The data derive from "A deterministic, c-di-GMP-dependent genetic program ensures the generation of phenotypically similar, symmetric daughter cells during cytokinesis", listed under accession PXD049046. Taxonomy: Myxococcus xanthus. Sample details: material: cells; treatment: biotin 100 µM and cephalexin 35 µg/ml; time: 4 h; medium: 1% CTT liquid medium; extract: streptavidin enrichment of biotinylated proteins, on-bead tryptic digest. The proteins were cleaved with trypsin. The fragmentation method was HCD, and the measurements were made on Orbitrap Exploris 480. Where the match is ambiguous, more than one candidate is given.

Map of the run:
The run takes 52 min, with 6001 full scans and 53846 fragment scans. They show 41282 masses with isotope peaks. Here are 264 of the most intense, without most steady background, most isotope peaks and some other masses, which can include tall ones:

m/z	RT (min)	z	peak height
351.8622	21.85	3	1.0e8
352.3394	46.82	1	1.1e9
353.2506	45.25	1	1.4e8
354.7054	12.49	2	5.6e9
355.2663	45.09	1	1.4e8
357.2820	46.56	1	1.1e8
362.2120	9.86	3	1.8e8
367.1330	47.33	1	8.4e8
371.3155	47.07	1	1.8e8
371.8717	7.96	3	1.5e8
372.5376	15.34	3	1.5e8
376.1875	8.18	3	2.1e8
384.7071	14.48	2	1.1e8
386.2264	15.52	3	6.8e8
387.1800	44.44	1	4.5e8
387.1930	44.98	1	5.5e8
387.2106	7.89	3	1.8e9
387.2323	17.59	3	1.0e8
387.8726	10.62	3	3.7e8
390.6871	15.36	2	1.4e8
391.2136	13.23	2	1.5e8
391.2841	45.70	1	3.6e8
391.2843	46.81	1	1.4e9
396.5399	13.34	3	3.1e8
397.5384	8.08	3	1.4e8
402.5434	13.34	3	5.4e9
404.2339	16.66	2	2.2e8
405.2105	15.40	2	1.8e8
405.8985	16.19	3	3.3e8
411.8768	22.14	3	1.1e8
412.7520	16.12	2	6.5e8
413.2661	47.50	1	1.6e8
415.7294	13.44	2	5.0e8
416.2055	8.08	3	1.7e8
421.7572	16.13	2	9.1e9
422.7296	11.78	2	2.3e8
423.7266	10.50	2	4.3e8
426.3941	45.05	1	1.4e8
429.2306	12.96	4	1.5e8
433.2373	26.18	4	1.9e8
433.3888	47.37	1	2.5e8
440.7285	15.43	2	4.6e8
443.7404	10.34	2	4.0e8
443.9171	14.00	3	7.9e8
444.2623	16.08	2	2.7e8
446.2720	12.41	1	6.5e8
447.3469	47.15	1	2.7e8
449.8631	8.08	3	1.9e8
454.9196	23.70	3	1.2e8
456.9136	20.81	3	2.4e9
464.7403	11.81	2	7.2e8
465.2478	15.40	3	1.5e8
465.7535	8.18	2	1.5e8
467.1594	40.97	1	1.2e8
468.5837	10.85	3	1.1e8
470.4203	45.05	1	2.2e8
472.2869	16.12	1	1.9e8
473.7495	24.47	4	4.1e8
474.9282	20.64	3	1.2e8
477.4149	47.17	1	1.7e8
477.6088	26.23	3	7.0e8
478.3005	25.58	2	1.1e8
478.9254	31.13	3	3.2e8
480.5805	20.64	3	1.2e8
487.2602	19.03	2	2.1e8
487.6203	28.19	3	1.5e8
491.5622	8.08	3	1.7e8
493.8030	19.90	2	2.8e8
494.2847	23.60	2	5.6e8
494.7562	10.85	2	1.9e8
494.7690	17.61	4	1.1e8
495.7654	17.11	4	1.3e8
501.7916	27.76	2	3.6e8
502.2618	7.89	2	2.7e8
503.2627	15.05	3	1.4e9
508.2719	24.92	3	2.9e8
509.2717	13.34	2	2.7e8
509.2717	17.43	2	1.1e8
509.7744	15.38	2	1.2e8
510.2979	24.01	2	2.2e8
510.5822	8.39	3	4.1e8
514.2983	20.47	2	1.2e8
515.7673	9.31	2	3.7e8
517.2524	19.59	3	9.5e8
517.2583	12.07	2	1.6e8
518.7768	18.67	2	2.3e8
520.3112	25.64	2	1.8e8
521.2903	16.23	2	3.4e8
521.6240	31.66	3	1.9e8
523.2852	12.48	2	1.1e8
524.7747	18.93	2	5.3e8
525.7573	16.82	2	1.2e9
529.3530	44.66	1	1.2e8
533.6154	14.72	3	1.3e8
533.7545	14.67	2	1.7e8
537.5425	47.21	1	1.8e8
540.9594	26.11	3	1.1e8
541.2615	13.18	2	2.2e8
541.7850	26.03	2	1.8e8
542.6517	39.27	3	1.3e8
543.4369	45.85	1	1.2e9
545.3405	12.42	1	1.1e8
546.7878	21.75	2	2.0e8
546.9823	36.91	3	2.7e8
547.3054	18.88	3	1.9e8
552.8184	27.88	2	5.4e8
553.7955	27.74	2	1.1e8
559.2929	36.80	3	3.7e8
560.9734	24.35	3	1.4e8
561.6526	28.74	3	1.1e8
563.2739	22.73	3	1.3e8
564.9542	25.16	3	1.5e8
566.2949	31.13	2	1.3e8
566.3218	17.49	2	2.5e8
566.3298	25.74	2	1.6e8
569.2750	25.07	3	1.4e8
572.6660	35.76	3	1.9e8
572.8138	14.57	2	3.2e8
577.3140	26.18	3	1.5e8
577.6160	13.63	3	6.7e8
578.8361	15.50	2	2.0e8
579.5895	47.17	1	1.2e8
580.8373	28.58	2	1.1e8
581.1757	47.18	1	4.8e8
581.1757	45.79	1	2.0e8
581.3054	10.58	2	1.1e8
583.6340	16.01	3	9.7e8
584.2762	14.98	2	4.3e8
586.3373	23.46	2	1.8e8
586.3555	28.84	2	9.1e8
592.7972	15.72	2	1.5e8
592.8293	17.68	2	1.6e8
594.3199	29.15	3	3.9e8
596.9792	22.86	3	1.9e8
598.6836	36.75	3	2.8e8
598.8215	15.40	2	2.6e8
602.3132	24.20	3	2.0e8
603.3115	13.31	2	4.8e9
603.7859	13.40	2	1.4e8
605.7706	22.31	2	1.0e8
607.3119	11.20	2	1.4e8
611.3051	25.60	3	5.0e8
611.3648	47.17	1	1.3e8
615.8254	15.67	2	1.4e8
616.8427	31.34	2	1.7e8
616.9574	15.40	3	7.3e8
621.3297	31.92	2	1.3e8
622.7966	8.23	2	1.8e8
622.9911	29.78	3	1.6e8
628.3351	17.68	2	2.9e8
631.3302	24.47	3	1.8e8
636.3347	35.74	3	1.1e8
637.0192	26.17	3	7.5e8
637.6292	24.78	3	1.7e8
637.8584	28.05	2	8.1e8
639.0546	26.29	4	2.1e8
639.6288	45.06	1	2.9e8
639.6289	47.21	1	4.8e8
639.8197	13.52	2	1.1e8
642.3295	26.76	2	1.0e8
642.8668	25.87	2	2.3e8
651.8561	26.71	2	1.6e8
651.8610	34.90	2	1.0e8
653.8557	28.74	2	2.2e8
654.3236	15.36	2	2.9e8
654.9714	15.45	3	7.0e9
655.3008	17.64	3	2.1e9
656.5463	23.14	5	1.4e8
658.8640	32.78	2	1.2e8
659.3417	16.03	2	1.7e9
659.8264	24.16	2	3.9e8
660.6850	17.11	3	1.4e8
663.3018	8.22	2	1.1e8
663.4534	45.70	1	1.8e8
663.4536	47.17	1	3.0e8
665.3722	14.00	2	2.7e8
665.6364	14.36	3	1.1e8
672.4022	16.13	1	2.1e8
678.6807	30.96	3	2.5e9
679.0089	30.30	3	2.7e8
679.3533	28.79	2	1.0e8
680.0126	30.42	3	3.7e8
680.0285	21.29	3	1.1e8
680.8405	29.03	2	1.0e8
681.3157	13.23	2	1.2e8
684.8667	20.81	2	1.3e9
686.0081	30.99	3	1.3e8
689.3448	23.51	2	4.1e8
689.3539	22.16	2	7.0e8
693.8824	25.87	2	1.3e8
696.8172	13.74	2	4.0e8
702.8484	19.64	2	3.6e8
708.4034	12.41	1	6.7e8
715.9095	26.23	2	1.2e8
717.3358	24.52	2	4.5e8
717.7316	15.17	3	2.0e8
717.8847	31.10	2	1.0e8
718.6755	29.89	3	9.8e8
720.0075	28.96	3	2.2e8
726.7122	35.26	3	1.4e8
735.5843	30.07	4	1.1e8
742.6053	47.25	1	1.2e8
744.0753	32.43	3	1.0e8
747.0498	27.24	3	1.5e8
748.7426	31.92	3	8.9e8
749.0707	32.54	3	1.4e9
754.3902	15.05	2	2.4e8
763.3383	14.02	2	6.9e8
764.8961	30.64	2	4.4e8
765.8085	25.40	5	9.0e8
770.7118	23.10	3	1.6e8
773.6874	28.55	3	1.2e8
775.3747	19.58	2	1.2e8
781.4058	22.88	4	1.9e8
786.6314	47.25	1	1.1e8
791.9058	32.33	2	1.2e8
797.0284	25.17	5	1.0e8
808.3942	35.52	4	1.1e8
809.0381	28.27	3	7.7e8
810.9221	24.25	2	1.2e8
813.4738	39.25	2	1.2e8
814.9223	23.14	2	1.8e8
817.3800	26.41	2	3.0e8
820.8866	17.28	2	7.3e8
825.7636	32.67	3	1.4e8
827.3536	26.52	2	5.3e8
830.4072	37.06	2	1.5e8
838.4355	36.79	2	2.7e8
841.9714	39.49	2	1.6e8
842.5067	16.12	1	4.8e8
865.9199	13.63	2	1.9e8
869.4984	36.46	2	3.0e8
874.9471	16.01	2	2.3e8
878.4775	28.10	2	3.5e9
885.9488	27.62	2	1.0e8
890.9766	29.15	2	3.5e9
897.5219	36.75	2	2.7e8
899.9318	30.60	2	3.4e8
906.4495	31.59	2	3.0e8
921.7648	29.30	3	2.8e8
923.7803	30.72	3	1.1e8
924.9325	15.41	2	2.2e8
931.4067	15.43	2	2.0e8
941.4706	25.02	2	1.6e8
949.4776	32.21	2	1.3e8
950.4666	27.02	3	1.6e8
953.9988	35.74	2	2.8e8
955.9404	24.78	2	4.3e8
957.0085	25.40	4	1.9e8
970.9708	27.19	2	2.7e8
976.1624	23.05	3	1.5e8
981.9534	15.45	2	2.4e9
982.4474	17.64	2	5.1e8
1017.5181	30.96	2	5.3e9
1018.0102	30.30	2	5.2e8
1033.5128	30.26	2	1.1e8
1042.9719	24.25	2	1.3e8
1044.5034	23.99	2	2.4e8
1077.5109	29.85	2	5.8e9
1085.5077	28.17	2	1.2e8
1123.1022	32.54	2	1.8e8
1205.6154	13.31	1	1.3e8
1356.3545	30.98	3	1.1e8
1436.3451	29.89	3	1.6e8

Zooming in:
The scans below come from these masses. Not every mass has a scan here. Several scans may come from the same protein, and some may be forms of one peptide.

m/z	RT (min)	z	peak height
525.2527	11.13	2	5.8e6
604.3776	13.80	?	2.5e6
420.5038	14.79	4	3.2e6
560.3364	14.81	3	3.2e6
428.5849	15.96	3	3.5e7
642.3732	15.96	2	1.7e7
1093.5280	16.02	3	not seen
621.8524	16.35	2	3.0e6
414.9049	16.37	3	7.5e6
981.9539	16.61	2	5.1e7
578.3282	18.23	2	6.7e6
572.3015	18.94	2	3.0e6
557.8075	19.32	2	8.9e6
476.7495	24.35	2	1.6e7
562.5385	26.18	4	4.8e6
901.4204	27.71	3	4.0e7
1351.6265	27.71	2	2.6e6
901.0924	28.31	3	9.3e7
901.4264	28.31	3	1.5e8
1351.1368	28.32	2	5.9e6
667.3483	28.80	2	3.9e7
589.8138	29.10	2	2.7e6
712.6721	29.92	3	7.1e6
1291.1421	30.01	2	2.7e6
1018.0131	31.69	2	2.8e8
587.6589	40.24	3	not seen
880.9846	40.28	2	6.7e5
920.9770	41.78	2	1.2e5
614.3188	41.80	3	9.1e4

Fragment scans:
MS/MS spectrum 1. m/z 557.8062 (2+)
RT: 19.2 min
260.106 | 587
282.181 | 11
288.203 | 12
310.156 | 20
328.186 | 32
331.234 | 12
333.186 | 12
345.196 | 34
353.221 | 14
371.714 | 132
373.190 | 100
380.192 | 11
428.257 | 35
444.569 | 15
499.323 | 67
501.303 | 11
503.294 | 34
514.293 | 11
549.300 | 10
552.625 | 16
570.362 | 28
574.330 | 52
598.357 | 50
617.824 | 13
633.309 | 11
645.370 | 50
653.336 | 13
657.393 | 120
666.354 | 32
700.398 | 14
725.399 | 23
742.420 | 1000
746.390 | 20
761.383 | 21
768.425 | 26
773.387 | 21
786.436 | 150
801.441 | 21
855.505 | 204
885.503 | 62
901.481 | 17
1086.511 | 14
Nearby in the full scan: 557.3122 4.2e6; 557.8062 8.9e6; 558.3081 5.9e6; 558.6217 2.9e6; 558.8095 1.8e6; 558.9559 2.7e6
Annotation: 333.186: y3 | 503.294: y5 | 574.330: y6 | 645.370: y7 | 742.420: y8 | 371.714: y8²⁺ | 855.505: y9 | 428.257: y9²⁺ | 260.106: b2 | 373.190: b3 | 725.399: y8-NH3 | 345.196: a3 | 282.181: internal IPA
Ranked matches:
1. C[+57.0215]VIPAAGLGTR (prob. 99%)
Likely interfering peptide: DLVESAPAALK/2 at m/z 557.31, with 328.186: b3 | 331.234: y3 | 499.323: y5 | 570.362: y6 | 657.393: y7 | 786.436: y8 | 885.503: y9

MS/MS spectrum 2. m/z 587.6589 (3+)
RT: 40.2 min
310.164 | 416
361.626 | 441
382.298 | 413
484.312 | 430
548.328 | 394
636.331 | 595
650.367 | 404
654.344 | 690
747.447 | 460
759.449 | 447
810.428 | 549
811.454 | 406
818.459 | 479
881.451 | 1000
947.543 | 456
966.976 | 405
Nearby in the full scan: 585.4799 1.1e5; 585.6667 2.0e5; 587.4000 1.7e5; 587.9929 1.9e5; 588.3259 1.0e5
Annotation: 548.328: y4 | 810.428: y6 | 881.451: y7 | 654.344: b7 | 636.331: b7-H2O
Ranked matches:
1. VIGPDATILADFM[+15.9949]LIR (prob. 90%)

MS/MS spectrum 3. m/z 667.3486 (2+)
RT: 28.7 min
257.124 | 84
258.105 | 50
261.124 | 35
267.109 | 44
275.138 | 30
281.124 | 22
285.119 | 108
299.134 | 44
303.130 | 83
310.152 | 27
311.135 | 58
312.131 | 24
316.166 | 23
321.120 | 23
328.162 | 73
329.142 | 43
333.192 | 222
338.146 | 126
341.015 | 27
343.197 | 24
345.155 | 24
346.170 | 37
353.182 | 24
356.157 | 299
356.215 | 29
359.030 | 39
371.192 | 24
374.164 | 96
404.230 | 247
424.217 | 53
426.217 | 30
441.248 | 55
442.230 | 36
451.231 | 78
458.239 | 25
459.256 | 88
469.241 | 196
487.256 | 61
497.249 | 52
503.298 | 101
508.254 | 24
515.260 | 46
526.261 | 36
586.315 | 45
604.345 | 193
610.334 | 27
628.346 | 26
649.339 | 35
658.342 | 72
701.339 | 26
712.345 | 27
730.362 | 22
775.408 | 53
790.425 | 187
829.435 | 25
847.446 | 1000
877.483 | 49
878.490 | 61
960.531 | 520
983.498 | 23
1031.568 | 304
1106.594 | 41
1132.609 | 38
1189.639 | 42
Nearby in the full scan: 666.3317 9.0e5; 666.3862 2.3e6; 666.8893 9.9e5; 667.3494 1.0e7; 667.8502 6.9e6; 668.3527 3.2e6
Annotation: 333.192: y2 | 404.230: y3 | 503.298: y4 | 604.345: y5 | 790.425: y6 | 847.446: y7 | 960.531: y8 | 1031.568: y9 | 1132.609: y10 | 1189.639: y11 | 303.130: b4 | 374.164: b5 | 487.256: b6 | 316.166: y2-NH3 | 829.435: y7-H2O | 586.315: y11-H2O²⁺ | 285.119: b4-H2O | 356.157: b5-H2O | 469.241: b6-H2O | 526.261: b7-H2O | 712.345: b8-H2O | 983.498: b11-H2O | 346.170: a5 | 459.256: a6 | 658.342: p-H2O²⁺ | 343.197: internal GTAL | 345.155: internal GWT | 458.239: internal LGWT
Ranked matches:
1. GSGTALGWTVAWK (prob. 99%)

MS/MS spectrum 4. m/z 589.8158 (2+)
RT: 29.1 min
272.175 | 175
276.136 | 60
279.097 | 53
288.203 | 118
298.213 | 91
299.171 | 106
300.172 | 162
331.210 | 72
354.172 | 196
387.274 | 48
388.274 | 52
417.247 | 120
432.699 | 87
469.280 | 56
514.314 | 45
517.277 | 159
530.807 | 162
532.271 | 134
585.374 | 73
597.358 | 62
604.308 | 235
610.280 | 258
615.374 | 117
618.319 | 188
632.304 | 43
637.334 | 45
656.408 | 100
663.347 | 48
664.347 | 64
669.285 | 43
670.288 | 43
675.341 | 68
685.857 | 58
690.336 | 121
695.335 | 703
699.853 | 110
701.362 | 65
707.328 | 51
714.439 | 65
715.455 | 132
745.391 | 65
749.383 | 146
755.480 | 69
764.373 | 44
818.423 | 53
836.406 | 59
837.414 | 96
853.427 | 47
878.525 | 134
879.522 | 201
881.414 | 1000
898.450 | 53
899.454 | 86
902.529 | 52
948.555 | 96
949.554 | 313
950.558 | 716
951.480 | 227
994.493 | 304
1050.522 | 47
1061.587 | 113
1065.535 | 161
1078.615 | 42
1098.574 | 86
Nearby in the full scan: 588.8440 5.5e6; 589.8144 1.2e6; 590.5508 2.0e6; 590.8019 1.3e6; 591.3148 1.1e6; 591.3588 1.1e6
Annotation: 288.203: y2 | 417.247: y3 | 532.271: y4 | 695.335: y5 | 881.414: y6 | 994.493: y7 | 1065.535: y8 | 298.213: b3 | 432.699: y6-NH3²⁺
Ranked matches:
1. LAIWYDELR (prob. 99%)
Likely interfering peptide: RQELTLLEDHYVWASGEGVR/4 at m/z 590.30, with 331.210: y3 | 604.308: y6 | 675.341: y7 | 1098.574: b9

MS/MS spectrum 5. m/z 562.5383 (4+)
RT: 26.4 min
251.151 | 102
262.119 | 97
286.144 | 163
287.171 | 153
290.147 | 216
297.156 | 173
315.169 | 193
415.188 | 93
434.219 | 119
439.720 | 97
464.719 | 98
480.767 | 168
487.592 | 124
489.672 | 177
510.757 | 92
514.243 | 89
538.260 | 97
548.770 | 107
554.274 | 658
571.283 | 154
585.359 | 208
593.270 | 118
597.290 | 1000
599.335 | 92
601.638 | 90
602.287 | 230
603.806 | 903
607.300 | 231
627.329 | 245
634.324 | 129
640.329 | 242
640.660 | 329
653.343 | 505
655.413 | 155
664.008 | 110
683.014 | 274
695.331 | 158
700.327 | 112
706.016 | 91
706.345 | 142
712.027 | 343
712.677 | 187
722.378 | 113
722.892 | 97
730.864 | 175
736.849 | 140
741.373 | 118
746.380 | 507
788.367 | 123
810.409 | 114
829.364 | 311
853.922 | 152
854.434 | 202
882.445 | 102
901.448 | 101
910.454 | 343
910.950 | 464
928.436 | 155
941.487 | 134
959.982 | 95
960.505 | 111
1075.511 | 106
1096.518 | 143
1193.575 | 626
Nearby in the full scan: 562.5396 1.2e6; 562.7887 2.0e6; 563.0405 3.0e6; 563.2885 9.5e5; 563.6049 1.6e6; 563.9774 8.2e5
Annotation: 434.219: y3 | 571.283: y4 | 286.144: y4²⁺ | 700.327: y5 | 829.364: y6 | 415.188: y6²⁺ | 928.436: y7 | 464.719: y7²⁺ | 1096.518: y9 | 548.770: y9²⁺ | 1193.575: y10 | 597.290: y10²⁺ | 910.454: y16²⁺ | 607.300: y16³⁺ | 959.982: y17²⁺ | 640.329: y17³⁺ | 664.008: y18³⁺ | 683.014: y19³⁺ | 712.027: y20³⁺ | 941.487: b10 | 901.448: y16-H2O²⁺ | 315.169: internal SGAV | 640.660: y17³⁺ M+1 | 910.950: y16²⁺ M+1
Ranked matches:
1. ISGAVGTFAHLPPAVEEHVC[+57.0215]R (prob. 99%)

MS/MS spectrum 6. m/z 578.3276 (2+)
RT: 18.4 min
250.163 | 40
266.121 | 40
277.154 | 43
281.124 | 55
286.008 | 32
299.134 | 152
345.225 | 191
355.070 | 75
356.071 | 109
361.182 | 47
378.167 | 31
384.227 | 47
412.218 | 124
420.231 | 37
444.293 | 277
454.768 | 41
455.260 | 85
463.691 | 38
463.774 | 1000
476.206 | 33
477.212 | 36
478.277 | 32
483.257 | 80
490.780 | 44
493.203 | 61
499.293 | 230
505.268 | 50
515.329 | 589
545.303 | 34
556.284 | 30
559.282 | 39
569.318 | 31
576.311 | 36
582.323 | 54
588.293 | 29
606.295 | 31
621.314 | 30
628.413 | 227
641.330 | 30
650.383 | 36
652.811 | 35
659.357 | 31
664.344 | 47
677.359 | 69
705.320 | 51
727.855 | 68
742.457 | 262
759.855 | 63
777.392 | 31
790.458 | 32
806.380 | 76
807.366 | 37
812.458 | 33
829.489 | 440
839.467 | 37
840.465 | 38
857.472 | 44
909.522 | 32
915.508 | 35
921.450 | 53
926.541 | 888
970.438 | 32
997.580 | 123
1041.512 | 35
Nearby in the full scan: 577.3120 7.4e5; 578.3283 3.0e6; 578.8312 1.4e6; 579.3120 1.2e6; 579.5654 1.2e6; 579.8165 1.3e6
Annotation: 345.225: y3 | 444.293: y4 | 515.329: y5 | 628.413: y6 | 742.457: y7 | 829.489: y8 | 926.541: y9 | 463.774: y9²⁺ | 997.580: y10 | 499.293: y10²⁺ | 641.330: b7 | 812.458: y8-NH3 | 909.522: y9-NH3 | 454.768: y9-H2O²⁺ | 455.260: y9-NH3²⁺ | 490.780: y10-NH3²⁺ | 569.318: p-H2O²⁺ | 281.124: internal PSN-H2O | 299.134: internal PSN | 412.218: internal PSNL | 483.257: internal PSNLA | 582.323: internal PSNLAV
Ranked matches:
1. GTAPSNLAVIGR (prob. 99%)

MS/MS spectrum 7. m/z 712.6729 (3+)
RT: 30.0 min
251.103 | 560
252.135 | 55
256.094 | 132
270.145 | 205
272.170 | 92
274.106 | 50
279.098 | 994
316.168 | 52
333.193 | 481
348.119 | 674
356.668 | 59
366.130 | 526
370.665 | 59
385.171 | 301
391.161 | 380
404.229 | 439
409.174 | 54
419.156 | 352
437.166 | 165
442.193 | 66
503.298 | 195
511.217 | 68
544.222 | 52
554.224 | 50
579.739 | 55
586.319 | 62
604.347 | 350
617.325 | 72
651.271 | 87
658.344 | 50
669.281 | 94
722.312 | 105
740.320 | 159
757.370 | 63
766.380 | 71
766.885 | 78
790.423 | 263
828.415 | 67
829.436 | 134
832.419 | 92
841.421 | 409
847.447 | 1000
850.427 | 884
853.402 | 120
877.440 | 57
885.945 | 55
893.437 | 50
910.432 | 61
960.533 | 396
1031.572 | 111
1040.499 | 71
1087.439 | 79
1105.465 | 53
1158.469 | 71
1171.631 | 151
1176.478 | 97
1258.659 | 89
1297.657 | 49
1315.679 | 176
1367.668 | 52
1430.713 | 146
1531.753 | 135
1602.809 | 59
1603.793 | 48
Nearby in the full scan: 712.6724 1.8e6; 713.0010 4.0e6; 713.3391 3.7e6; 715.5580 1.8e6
Against scan 3, this peptide measures about 802.31 Da heavier. Shared peaks include that scan's y2, y3, y4, y5, y6, y7, y8 and y9. Shifted by that mass: that scan's b5 to 1176.478 (b13 here).
Annotation: 333.193: y2 | 404.229: y3 | 503.298: y4 | 604.347: y5 | 790.423: y6 | 847.447: y7 | 960.533: y8 | 1031.572: y9 | 1171.631: y11 | 586.319: y11²⁺ | 1258.659: y12 | 1315.679: y13 | 658.344: y13²⁺ | 1430.713: y14 | 1531.753: y15 | 766.380: y15²⁺ | 1602.809: y16 | 850.427: y17²⁺ | 885.945: y18²⁺ | 279.098: b2 | 366.130: b3 | 437.166: b4 | 1176.478: b13 | 316.168: y2-NH3 | 829.436: y7-H2O | 1297.657: y13-H2O | 757.370: y15-H2O²⁺ | 841.421: y17-H2O²⁺ | 877.440: y18-NH3²⁺ | 348.119: b3-H2O | 419.156: b4-H2O | 1087.439: b12-H2O | 1158.469: b13-H2O | 251.103: a2 | 409.174: a4 | 252.135: internal PAT-H2O | 256.094: internal DSA-H2O | 270.145: internal PAT | 274.106: internal DSA | 385.171: internal PATD | 442.193: internal PATDG | 766.885: y15²⁺ M+1
Ranked matches:
1. YDSAPATDGSGT[-18.0106]ALGWTVAWK (prob. 75%)
2. YDSAPATDGS[-18.0106]GTALGWTVAWK (prob. 10%)

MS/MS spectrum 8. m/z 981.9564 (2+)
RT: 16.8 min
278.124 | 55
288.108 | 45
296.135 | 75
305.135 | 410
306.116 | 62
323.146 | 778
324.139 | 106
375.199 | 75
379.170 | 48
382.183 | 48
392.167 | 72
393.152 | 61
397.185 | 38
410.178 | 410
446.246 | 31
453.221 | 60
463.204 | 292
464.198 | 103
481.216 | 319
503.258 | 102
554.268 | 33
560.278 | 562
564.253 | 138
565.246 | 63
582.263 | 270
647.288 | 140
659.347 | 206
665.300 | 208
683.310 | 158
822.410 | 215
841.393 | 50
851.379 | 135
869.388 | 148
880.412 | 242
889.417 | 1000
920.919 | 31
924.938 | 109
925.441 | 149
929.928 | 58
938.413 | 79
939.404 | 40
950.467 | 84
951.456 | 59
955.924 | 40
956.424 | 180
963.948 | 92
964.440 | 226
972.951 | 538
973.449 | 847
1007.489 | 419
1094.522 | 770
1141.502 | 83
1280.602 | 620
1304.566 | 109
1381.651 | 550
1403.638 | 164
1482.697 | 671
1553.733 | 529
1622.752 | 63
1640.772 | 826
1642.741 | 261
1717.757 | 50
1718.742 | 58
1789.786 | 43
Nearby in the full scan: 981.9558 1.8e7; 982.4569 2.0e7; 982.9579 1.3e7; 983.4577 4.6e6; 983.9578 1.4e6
Annotation: 375.199: y3 | 503.258: y5 | 560.278: y6 | 659.347: y7 | 822.410: y8 | 950.467: y9 | 1007.489: y10 | 1094.522: y11 | 1280.602: y12 | 1381.651: y13 | 1482.697: y14 | 1553.733: y15 | 1640.772: y16 | 889.417: y17²⁺ | 924.938: y18²⁺ | 323.146: b3 | 410.178: b4 | 481.216: b5 | 582.263: b6 | 683.310: b7 | 869.388: b8 | 956.424: b9 | 1141.502: b11 | 1304.566: b12 | 1403.638: b13 | 1717.757: b17 | 1622.752: y16-H2O | 880.412: y17-H2O²⁺ | 305.135: b3-H2O | 306.116: b3-NH3 | 392.167: b4-H2O | 393.152: b4-NH3 | 463.204: b5-H2O | 564.253: b6-H2O | 665.300: b7-H2O | 851.379: b8-H2O | 938.413: b9-H2O | 939.404: b9-NH3 | 382.183: a4 | 453.221: a5 | 554.268: a6 | 841.393: a8 | 972.951: p-H2O²⁺ | 973.449: p-NH3²⁺ | 278.124: internal AHS-H2O | 296.135: internal AHS | 397.185: internal HSAT | 925.441: y18²⁺ M+1
Ranked matches:
1. NAHSATTWSGQYVGGAEAR (prob. 99%)

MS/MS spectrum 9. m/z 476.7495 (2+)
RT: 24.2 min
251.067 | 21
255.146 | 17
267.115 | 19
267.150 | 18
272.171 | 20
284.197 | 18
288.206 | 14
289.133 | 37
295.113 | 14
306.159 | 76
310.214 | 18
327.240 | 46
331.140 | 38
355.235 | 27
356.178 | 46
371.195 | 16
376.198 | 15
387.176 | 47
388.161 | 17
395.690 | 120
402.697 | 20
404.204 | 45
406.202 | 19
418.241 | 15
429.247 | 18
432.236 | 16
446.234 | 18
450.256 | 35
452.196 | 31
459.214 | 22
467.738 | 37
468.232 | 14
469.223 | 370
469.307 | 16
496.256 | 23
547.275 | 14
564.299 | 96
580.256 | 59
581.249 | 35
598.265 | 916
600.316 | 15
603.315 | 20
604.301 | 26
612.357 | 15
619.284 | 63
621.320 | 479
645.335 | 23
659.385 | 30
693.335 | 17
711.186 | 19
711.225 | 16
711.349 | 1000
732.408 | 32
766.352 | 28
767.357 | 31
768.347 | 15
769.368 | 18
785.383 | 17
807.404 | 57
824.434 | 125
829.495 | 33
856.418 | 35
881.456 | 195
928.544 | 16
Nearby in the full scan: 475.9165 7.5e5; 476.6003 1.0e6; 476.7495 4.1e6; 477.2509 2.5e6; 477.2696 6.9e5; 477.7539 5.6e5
Annotation: 306.159: y2 | 469.223: y3 | 598.265: y4 | 711.349: y5 | 356.178: y5²⁺ | 824.434: y6 | 881.456: y7 | 355.235: b4 | 289.133: y2-NH3 | 452.196: y3-NH3 | 580.256: y4-H2O | 693.335: y5-H2O | 807.404: y6-NH3 | 404.204: y6-NH3²⁺ | 327.240: a4 | 468.232: p-NH3²⁺ | 267.115: internal YM-CO | 284.197: internal GLL | 295.113: internal YM
Ranked matches:
1. AGLLEYMR (prob. 99%)

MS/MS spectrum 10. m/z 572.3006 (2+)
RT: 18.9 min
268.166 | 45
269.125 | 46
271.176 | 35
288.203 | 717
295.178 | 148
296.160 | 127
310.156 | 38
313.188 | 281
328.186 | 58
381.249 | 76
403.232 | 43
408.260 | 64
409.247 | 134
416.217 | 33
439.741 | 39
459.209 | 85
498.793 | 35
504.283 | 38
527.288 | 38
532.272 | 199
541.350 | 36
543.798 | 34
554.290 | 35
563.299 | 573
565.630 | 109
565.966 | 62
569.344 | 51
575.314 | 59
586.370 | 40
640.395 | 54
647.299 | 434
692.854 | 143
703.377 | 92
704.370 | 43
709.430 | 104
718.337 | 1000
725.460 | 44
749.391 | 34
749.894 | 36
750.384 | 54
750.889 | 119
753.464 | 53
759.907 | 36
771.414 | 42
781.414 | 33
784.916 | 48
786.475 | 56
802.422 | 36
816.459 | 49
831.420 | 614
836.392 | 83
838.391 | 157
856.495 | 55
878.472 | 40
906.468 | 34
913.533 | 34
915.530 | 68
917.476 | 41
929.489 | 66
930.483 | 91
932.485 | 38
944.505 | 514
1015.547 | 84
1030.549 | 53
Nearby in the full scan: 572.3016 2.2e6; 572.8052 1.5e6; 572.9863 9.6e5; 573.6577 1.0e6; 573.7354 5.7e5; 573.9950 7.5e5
Annotation: 288.203: y2 | 403.232: y3 | 532.272: y4 | 647.299: y5 | 718.337: y6 | 831.420: y7 | 416.217: y7²⁺ | 944.505: y8 | 1015.547: y9 | 313.188: b3 | 271.176: y2-NH3 | 295.178: b3-H2O | 296.160: b3-NH3 | 408.260: b4-H2O | 409.247: b4-NH3 | 838.391: b8-H2O | 563.299: p-H2O²⁺
Ranked matches:
1. QALLADEDLR (prob. 90%)

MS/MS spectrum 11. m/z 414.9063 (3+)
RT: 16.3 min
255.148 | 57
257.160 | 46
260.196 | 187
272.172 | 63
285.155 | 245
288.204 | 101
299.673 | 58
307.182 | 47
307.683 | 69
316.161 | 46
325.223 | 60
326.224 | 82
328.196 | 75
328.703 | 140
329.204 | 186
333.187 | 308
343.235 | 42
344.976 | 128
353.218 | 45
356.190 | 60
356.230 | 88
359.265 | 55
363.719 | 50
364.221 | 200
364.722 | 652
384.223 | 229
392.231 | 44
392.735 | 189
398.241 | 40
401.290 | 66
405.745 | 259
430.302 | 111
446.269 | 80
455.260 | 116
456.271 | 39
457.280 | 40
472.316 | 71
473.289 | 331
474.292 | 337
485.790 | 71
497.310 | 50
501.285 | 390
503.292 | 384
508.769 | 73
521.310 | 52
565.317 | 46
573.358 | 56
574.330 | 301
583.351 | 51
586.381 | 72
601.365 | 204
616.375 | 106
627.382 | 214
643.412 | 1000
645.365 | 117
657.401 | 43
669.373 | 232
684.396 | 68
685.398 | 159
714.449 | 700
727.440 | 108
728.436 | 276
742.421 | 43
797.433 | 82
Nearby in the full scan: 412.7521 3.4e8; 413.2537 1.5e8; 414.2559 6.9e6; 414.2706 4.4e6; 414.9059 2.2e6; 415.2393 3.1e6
Compared with scan 1, the neutral mass is about 128.10 Da heavier. Recurring here: scan 1's y3, y5, y6, y7 and y8. Shifted by that mass: scan 1's b3 to 501.285 (b4 here).
Annotation: 333.187: y3 | 446.269: y4 | 503.292: y5 | 574.330: y6 | 645.365: y7 | 742.421: y8 | 501.285: b4 | 299.673: b5²⁺ | 669.373: b6 | 797.433: b8 | 316.161: y3-NH3 | 473.289: a4 | 353.218: internal IPAA
Ranked matches:
1. KC[+57.0215]VIPAAGLGTR (prob. 99%)
Likely interfering peptide: LAGGVAVIK/2 at m/z 414.27, with 260.196: y2 | 359.265: y3 | 398.241: b5 | 430.302: y4 | 643.412: y7 | 714.449: y8

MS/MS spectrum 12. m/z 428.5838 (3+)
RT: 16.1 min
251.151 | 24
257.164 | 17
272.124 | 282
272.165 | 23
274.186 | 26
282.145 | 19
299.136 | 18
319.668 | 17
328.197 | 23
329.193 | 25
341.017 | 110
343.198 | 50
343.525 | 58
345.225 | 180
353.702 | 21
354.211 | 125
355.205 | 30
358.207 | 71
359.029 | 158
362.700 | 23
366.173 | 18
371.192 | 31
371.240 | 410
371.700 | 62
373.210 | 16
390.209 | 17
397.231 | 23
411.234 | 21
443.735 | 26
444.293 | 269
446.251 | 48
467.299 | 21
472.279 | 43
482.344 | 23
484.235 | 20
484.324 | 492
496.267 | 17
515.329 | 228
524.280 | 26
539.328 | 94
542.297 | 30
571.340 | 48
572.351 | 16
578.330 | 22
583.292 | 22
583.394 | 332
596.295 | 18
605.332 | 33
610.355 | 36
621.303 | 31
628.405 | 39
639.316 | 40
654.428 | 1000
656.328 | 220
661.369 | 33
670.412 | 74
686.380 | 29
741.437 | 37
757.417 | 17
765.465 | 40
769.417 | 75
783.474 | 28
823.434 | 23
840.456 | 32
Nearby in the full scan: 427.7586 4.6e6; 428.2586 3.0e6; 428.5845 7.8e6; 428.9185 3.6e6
Against scan 6, this peptide measures about 128.09 Da heavier. Shared peaks include that scan's y3, y4, y5 and y6. Shifted by that mass: scan 6's b7 to 769.417 (b8 here).
Annotation: 345.225: y3 | 444.293: y4 | 515.329: y5 | 628.405: y6 | 578.330: y12²⁺ | 358.207: b4 | 542.297: b6 | 656.328: b7 | 769.417: b8 | 840.456: b9 | 328.197: y3-NH3 | 524.280: b6-H2O | 639.316: b7-NH3 | 319.668: b7-H2O²⁺ | 823.434: b9-NH3 | 299.136: internal PSN
Ranked matches:
1. KGTAPSNLAVIGR (prob. 99%)
Likely interfering peptide: AEAVLPVR/2 at m/z 427.76, with 272.124: b3 | 274.186: y2 | 371.192: b4 | 371.240: y3 | 484.324: y4 | 583.394: y5 | 654.428: y6 | 783.474: y7

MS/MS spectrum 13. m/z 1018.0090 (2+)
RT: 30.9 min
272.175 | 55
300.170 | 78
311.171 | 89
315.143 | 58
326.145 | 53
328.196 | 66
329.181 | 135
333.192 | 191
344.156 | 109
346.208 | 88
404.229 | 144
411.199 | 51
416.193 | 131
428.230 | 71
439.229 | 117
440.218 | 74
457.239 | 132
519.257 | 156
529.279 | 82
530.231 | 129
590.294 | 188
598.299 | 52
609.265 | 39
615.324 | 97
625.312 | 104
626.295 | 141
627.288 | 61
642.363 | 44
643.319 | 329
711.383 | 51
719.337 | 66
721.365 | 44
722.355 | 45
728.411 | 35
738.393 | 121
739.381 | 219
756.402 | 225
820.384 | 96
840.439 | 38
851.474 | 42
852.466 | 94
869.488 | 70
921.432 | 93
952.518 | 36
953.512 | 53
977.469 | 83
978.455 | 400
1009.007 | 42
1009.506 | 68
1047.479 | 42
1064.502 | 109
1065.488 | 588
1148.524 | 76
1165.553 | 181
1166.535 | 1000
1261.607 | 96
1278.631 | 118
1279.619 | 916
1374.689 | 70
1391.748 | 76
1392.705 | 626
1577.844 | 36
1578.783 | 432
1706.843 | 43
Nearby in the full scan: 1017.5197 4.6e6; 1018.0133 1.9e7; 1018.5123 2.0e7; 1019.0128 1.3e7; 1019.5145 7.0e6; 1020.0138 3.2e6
Annotation: 333.192: y2 | 404.229: y3 | 519.257: y4 | 590.294: y5 | 719.337: y6 | 820.384: y7 | 921.432: y8 | 978.455: y9 | 1065.488: y10 | 1166.535: y11 | 1279.619: y12 | 1392.705: y13 | 1578.783: y14 | 1706.843: y15 | 329.181: b3 | 457.239: b4 | 643.319: b5 | 756.402: b6 | 869.488: b7 | 1047.479: y10-H2O | 1148.524: y11-H2O | 1261.607: y12-H2O | 1374.689: y13-H2O | 311.171: b3-H2O | 439.229: b4-H2O | 440.218: b4-NH3 | 625.312: b5-H2O | 626.295: b5-NH3 | 738.393: b6-H2O | 739.381: b6-NH3 | 851.474: b7-H2O | 852.466: b7-NH3 | 952.518: b8-H2O | 953.512: b8-NH3 | 615.324: a5 | 728.411: a6 | 1009.007: p-H2O²⁺ | 1009.506: p-NH3²⁺ | 272.175: internal WL-CO | 300.170: internal WL | 315.143: internal QW | 326.145: internal NTQ-H2O | 344.156: internal NTQ | 416.193: internal TQW | 428.230: internal QWL | 529.279: internal TQWL
Ranked matches:
1. INTQWLLTSGTTEAN[+0.9840]AWK (prob. 99%)

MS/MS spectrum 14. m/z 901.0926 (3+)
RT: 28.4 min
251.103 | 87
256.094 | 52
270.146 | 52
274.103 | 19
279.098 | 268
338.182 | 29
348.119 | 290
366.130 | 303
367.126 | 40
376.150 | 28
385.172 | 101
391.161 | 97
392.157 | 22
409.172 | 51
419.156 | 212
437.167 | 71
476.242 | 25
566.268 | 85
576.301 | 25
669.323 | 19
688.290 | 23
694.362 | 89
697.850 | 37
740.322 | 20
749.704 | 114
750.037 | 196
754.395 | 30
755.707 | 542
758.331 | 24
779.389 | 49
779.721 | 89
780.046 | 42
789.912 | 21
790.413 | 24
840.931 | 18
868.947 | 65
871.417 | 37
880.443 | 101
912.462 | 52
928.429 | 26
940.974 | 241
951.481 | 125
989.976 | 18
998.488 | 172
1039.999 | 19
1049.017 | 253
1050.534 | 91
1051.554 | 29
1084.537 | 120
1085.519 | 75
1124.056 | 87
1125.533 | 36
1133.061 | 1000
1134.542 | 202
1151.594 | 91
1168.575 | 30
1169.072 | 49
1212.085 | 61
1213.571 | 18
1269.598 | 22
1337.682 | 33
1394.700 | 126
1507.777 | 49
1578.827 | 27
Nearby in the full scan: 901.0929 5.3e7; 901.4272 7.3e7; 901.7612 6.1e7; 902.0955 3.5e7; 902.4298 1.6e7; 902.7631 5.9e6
Annotation: 338.182: y2 | 566.268: y4 | 694.362: y5 | 880.443: y6 | 951.481: y7 | 476.242: y7²⁺ | 1151.594: y9 | 576.301: y9²⁺ | 1337.682: y10 | 1394.700: y11 | 697.850: y11²⁺ | 1507.777: y12 | 754.395: y12²⁺ | 1578.827: y13 | 789.912: y13²⁺ | 868.947: y15²⁺ | 912.462: y16²⁺ | 940.974: y17²⁺ | 998.488: y18²⁺ | 1049.017: y19²⁺ | 1084.537: y20²⁺ | 1133.061: y21²⁺ | 1168.575: y22²⁺ | 779.389: y22³⁺ | 1212.085: y23²⁺ | 1269.598: y24²⁺ | 279.098: b2 | 366.130: b3 | 437.167: b4 | 1125.533: b22²⁺ | 989.976: y18-NH3²⁺ | 1039.999: y19-H2O²⁺ | 1124.056: y21-H2O²⁺ | 348.119: b3-H2O | 419.156: b4-H2O | 688.290: b7-H2O | 251.103: a2 | 409.172: a4 | 256.094: internal DSA-H2O | 270.146: internal PAT | 274.103: internal DSA | 385.172: internal PATD | 392.157: internal NNY | 779.721: y22³⁺ M+1 | 790.413: y13²⁺ M+1 | 1169.072: y22²⁺ M+1
Ranked matches:
1. YDSAPATDGSGTALGWTVAWKNNYR (prob. 99%)

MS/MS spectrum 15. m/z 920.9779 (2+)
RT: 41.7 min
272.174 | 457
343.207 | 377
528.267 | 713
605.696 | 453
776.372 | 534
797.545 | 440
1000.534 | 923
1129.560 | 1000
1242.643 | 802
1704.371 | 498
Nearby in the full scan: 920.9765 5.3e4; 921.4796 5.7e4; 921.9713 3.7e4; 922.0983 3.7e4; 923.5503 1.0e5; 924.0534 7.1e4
Annotation: 272.174: y2 | 343.207: y3 | 1000.534: y10 | 1129.560: y11 | 1242.643: y12 | 528.267: b5
Ranked matches:
1. DVELAALEGMVEAGLAPR (prob. 90%)

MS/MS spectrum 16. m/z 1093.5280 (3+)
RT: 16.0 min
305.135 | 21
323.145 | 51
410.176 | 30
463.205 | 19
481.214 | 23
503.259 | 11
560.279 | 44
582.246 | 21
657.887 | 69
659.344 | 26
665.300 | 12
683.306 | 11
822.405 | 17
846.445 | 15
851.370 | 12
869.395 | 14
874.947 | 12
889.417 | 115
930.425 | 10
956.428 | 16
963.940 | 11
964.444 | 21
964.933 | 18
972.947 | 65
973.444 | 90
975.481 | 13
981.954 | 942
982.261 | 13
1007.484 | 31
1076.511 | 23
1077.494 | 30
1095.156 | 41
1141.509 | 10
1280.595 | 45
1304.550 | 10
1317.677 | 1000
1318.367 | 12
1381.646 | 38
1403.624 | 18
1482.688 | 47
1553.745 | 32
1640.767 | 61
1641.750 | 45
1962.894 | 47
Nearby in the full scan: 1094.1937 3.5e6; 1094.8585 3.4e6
Relative to scan 8, the neutral mass is about 1315.66 Da heavier. Recurring here: scan 8's b4, b5, b7, b8, b9, b11, b12 and b13.
Annotation: 323.145: b3 | 410.176: b4 | 481.214: b5 | 683.306: b7 | 869.395: b8 | 956.428: b9 | 1141.509: b11 | 1304.550: b12 | 1403.624: b13 | 972.947: b19²⁺ | 1317.677: y12-NH3 | 305.135: b3-H2O | 463.205: b5-H2O | 665.300: b7-H2O | 851.370: b8-H2O | 963.940: b19-H2O²⁺ | 964.444: b19-NH3²⁺ | 1077.494: b21-H2O²⁺ | 973.444: b19²⁺ M+1
Ranked matches:
1. NAHSATTWSGQYVGGAEARINTQWLLTSGTT (prob. 90%)

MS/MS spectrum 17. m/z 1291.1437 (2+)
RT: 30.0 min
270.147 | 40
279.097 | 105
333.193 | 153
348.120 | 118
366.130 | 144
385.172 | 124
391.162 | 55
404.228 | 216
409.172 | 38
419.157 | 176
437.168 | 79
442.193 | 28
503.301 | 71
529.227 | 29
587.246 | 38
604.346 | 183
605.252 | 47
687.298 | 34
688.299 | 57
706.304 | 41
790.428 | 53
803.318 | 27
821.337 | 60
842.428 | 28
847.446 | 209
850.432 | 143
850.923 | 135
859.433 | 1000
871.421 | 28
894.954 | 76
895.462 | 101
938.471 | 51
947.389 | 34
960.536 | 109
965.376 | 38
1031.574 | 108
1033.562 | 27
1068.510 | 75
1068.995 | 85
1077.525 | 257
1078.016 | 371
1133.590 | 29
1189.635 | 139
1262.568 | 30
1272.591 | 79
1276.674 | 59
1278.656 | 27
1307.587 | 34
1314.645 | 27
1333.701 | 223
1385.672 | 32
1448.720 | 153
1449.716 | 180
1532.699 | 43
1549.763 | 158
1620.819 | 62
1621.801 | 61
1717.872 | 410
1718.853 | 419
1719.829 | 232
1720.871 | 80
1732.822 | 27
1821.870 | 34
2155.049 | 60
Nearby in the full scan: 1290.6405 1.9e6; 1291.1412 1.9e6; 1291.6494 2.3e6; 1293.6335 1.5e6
Relative to scan 3, this peptide measures about 1247.59 Da heavier. Recurring here: that scan's y3, y4, y5, y6, y7, y8, y9 and y11.
Annotation: 333.193: y2 | 404.228: y3 | 503.301: y4 | 604.346: y5 | 790.428: y6 | 847.446: y7 | 960.536: y8 | 1031.574: y9 | 1189.635: y11 | 1276.674: y12 | 1333.701: y13 | 1448.720: y14 | 1549.763: y15 | 1620.819: y16 | 1717.872: y17 | 859.433: y17²⁺ | 894.954: y18²⁺ | 938.471: y19²⁺ | 1077.525: y21²⁺ | 850.432: y17-H2O²⁺ | 850.923: y17-NH3²⁺ | 1068.510: y21-H2O²⁺ | 1068.995: y21-NH3²⁺ | 1532.699: b16-H2O | 270.147: internal PAT | 279.097: internal YD | 348.120: internal YDS-H2O | 366.130: internal YDS | 385.172: internal PATD | 437.168: internal YDSA | 442.193: internal PATDG | 529.227: internal PATDGS | 895.462: y18²⁺ M+1 | 1449.716: y14 M+1
Ranked matches:
1. LTGRYDSAPATDGSGTALGWTVAWK (prob. 99%)

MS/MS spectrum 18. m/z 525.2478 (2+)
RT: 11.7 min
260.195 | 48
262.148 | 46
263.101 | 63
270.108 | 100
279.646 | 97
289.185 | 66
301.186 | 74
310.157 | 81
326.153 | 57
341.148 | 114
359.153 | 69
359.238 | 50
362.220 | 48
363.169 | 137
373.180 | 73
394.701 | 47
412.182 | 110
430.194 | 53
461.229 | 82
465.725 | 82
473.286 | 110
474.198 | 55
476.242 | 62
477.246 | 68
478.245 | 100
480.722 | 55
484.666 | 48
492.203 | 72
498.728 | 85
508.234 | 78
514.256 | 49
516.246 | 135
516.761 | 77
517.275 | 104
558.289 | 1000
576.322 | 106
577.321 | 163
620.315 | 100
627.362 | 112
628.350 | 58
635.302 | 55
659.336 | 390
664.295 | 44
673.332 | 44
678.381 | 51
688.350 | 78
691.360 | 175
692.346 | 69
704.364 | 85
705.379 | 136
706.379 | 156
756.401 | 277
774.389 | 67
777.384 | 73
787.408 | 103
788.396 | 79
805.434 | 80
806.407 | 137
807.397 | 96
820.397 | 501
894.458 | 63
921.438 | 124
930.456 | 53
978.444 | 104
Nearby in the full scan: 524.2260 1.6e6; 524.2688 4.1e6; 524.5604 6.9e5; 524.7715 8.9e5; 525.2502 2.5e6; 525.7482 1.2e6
Annotation: 289.185: y3 | 461.229: y5 | 558.289: y6 | 279.646: y6²⁺ | 659.336: y7 | 806.407: y8 | 921.438: y9 | 978.444: y10 | 492.203: b5 | 788.396: y8-H2O | 394.701: y8-H2O²⁺ | 480.722: y10-H2O²⁺ | 474.198: b5-H2O | 516.246: p-H2O²⁺ | 270.108: internal PGD | 412.182: internal PGDAA
Ranked matches:
1. AGDFTPGDAAK (prob. 99%)
Likely interfering peptide: TQEAM[+15.9949]NAIR/2 at m/z 525.25, with 359.153: b3 | 359.238: y3 | 430.194: b4 | 620.315: y5 | 820.397: y7

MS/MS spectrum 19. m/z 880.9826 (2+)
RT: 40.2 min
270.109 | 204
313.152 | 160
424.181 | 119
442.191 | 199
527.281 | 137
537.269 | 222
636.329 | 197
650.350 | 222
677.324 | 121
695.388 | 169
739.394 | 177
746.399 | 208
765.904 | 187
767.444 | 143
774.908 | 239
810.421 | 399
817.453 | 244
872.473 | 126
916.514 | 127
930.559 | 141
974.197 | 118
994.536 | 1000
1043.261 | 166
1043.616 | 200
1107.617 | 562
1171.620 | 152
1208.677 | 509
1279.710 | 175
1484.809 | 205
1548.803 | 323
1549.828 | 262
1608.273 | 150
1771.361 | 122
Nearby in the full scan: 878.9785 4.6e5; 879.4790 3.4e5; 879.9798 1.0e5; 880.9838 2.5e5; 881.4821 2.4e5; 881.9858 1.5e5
Annotation: 695.388: y5 | 810.421: y6 | 994.536: y8 | 1107.617: y9 | 1208.677: y10 | 1279.710: y11 | 746.399: y13²⁺ | 1548.803: y14 | 774.908: y14²⁺ | 767.444: b8 | 817.453: y7-CH4SO | 1484.809: y14-CH4SO | 765.904: y14-H2O²⁺ | 636.329: b7-H2O | 872.473: p-NH3²⁺ | 270.109: internal GPD
Ranked matches:
1. VIGPDATILADFM[+15.9949]LIR (prob. 99%)

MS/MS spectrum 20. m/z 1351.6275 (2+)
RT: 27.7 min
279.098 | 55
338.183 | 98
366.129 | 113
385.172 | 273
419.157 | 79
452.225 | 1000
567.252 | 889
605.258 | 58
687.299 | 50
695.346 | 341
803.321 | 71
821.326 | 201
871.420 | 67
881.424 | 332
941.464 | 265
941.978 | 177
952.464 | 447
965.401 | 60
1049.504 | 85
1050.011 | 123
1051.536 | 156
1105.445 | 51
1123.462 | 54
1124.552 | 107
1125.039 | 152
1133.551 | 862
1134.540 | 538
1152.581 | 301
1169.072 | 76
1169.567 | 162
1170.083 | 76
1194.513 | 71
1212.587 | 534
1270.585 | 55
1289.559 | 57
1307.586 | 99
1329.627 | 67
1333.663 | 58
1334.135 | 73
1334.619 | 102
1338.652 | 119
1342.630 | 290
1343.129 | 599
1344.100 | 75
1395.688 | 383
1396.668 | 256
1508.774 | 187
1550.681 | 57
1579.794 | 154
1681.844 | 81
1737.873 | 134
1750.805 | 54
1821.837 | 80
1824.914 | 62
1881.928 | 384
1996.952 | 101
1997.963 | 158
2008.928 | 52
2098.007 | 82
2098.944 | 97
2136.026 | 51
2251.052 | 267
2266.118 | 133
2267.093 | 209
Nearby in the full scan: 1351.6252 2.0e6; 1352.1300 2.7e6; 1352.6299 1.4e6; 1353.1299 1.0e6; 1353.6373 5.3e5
Against scan 14, the neutral mass is about 0.98 Da heavier. Recurring here: scan 14's b2, b3 and y2. Moved by the same mass: that scan's y4 to 567.252, y5 to 695.346, y6 to 881.424, y7 to 952.464, y9 to 1152.581.
Annotation: 338.183: y2 | 452.225: y3 | 567.252: y4 | 695.346: y5 | 881.424: y6 | 952.464: y7 | 1051.536: y8 | 1152.581: y9 | 1338.652: y10 | 1395.688: y11 | 1508.774: y12 | 1579.794: y13 | 1737.873: y15 | 1824.914: y16 | 1881.928: y17 | 941.464: y17²⁺ | 1996.952: y18 | 2098.007: y19 | 1049.504: y19²⁺ | 2266.118: y21 | 1133.551: y21²⁺ | 1169.072: y22²⁺ | 1212.587: y23²⁺ | 279.098: b2 | 366.129: b3 | 605.258: b6 | 821.326: b8 | 965.401: b10 | 1123.462: b12 | 1194.513: b13 | 1307.586: b14 | 1550.681: b16 | 1750.805: b18 | 1821.837: b19 | 2136.026: b21 | 2251.052: b22 | 1124.552: y21-H2O²⁺ | 1125.039: y21-NH3²⁺ | 419.157: b4-H2O | 803.321: b8-H2O | 1105.445: b12-H2O | 1289.559: b14-H2O | 1342.630: p-H2O²⁺ | 1343.129: p-NH3²⁺ | 385.172: internal PATD | 1050.011: y19²⁺ M+1 | 1169.567: y22²⁺ M+1 | 1997.963: y18 M+1
Ranked matches:
1. YDSAPATDGSGTALGWTVAWKN[+0.9840]NYR (prob. 98%)

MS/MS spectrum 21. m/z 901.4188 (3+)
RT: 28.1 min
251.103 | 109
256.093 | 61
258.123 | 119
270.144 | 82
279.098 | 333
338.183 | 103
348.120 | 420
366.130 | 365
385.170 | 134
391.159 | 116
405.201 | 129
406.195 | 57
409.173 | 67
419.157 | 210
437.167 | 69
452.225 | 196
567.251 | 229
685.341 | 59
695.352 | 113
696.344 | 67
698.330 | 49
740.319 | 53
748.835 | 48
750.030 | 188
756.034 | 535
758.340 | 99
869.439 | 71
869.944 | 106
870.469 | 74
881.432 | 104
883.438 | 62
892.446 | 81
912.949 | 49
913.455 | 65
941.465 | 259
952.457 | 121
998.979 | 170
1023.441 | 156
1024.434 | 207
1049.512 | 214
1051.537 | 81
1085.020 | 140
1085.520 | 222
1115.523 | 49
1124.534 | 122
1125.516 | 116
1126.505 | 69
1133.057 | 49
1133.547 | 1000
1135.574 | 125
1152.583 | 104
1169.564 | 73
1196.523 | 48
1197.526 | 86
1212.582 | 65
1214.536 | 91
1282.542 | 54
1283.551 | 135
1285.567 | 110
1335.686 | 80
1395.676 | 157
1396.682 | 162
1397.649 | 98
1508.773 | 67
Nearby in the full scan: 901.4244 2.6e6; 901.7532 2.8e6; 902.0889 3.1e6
Same neutral mass as scan 20, at another charge and at about the same time. The peaks in common include that scan's y8, y9, y11, y12, y17²⁺, y19²⁺, y21²⁺ and y23²⁺.
Annotation: 338.183: y2 | 452.225: y3 | 567.251: y4 | 695.352: y5 | 881.432: y6 | 952.457: y7 | 1051.537: y8 | 1152.583: y9 | 1395.676: y11 | 1508.773: y12 | 869.439: y15²⁺ | 912.949: y16²⁺ | 941.465: y17²⁺ | 998.979: y18²⁺ | 1049.512: y19²⁺ | 1085.020: y20²⁺ | 1133.547: y21²⁺ | 1212.582: y23²⁺ | 279.098: b2 | 366.130: b3 | 437.167: b4 | 1124.534: y21-H2O²⁺ | 348.120: b3-H2O | 419.157: b4-H2O | 251.103: a2 | 409.173: a4 | 258.123: internal AW | 270.144: internal PAT | 385.170: internal PATD | 869.944: y15²⁺ M+1 | 913.455: y16²⁺ M+1 | 1085.520: y20²⁺ M+1 | 1396.682: y11 M+1
Ranked matches:
1. YDSAPATDGSGTALGWTVAWKN[+0.9840]NYR (prob. 85%)
2. YDSAPATDGSGTALGWTVAWKNN[+0.9840]YR (prob. 10%)

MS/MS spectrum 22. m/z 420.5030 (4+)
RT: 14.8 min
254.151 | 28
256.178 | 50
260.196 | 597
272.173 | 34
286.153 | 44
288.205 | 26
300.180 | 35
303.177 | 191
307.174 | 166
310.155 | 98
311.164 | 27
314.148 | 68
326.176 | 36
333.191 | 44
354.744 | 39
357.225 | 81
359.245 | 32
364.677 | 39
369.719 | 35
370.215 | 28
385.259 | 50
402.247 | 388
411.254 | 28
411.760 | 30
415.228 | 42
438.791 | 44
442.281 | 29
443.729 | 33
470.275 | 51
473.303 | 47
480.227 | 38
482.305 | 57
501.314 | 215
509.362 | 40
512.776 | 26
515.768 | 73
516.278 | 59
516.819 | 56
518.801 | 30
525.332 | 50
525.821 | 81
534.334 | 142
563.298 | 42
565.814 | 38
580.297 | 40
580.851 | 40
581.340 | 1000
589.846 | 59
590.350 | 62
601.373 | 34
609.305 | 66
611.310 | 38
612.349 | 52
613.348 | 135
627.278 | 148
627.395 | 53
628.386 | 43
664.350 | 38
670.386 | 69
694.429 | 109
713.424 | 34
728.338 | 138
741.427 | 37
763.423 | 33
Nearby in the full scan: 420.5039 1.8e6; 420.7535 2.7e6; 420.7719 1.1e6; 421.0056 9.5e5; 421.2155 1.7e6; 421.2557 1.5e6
Annotation: 303.177: y2 | 402.247: y3 | 501.314: y4 | 354.744: b7²⁺ | 438.791: b9²⁺ | 482.305: b10²⁺ | 525.821: b11²⁺ | 589.846: b12²⁺ | 286.153: y2-NH3 | 612.349: y5-NH3 | 512.776: y10-H2O²⁺ | 473.303: b10-H2O²⁺ | 516.819: b11-H2O²⁺ | 580.851: b12-H2O²⁺ | 581.340: b12-NH3²⁺ | 590.350: b12²⁺ M+1
Ranked matches:
1. KLGLKPAPASSQVVQR (prob. 90%)

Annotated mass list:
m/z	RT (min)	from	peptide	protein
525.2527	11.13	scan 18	AGDFTPGDAAK	purB
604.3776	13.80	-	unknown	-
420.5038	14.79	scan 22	KLGLKPAPASSQVVQR	purB
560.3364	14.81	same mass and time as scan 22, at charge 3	KLGLKPAPASSQVVQR	purB
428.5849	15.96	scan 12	KGTAPSNLAVIGR	galU
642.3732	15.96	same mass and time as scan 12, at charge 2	KGTAPSNLAVIGR	galU
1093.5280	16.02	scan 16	NAHSATTWSGQYVGGAEARINTQWLLTSGTT	Streptavidin (P22629) of Streptomyces avidinii, a contaminant
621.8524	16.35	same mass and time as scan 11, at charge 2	KC[+57.0215]VIPAAGLGTR	galU
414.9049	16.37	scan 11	KC[+57.0215]VIPAAGLGTR	galU
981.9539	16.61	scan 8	NAHSATTWSGQYVGGAEAR	Streptavidin (P22629) of Streptomyces avidinii, a contaminant
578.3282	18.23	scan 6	GTAPSNLAVIGR	galU
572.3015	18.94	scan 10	QALLADEDLR	purB
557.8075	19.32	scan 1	C[+57.0215]VIPAAGLGTR	galU
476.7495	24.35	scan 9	AGLLEYMR	galU
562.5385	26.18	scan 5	ISGAVGTFAHLPPAVEEHVC[+57.0215]R	purB
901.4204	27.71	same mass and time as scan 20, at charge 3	YDSAPATDGSGTALGWTVAWKN[+0.9840]NYR	Streptavidin (P22629) of Streptomyces avidinii, a contaminant
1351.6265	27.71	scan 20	YDSAPATDGSGTALGWTVAWKN[+0.9840]NYR	Streptavidin (P22629) of Streptomyces avidinii, a contaminant
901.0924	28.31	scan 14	YDSAPATDGSGTALGWTVAWKNNYR	Streptavidin (P22629) of Streptomyces avidinii, a contaminant
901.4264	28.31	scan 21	YDSAPATDGSGTALGWTVAWKN[+0.9840]NYR (site uncertain)	Streptavidin (P22629) of Streptomyces avidinii, a contaminant
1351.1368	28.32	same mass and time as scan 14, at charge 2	YDSAPATDGSGTALGWTVAWKNNYR	Streptavidin (P22629) of Streptomyces avidinii, a contaminant
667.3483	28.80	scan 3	GSGTALGWTVAWK	Streptavidin (P22629) of Streptomyces avidinii, a contaminant
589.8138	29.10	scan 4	LAIWYDELR	purB
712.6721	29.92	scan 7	YDSAPATDGSGT[-18.0106]ALGWTVAWK (site uncertain)	Streptavidin (P22629) of Streptomyces avidinii, a contaminant
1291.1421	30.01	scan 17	LTGRYDSAPATDGSGTALGWTVAWK	Streptavidin (P22629) of Streptomyces avidinii, a contaminant
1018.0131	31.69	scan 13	INTQWLLTSGTTEAN[+0.9840]AWK	Streptavidin (P22629) of Streptomyces avidinii, a contaminant
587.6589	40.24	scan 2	VIGPDATILADFM[+15.9949]LIR	purB
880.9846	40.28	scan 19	VIGPDATILADFM[+15.9949]LIR	purB
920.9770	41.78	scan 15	DVELAALEGMVEAGLAPR	purB
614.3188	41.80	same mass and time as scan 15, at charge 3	DVELAALEGMVEAGLAPR	purB

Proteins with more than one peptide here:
- Scans 1, 6, 9, 11 and 12: 5 peptides of UTP--glucose-1-phosphate uridylyltransferase (galU, Q1DCE1). These scans cover residues 14-25, 202-214 and 285-292 of its 300 residues.
- Scans 2, 4, 5, 10, 15, 18, 19 and 22: 7 peptides of Adenylosuccinate lyase (purB, Q1DAL5). These scans cover residues 25-42, 52-62, 158-166, 184-220, 315-330 and 395-404 of its 437 residues.
- Scans 3, 7, 8, 13, 14, 16, 17, 20 and 21: 7 peptides of Streptavidin (P22629, Streptomyces avidinii), a common contaminant. These scans cover residues 80-145 of its 183 residues.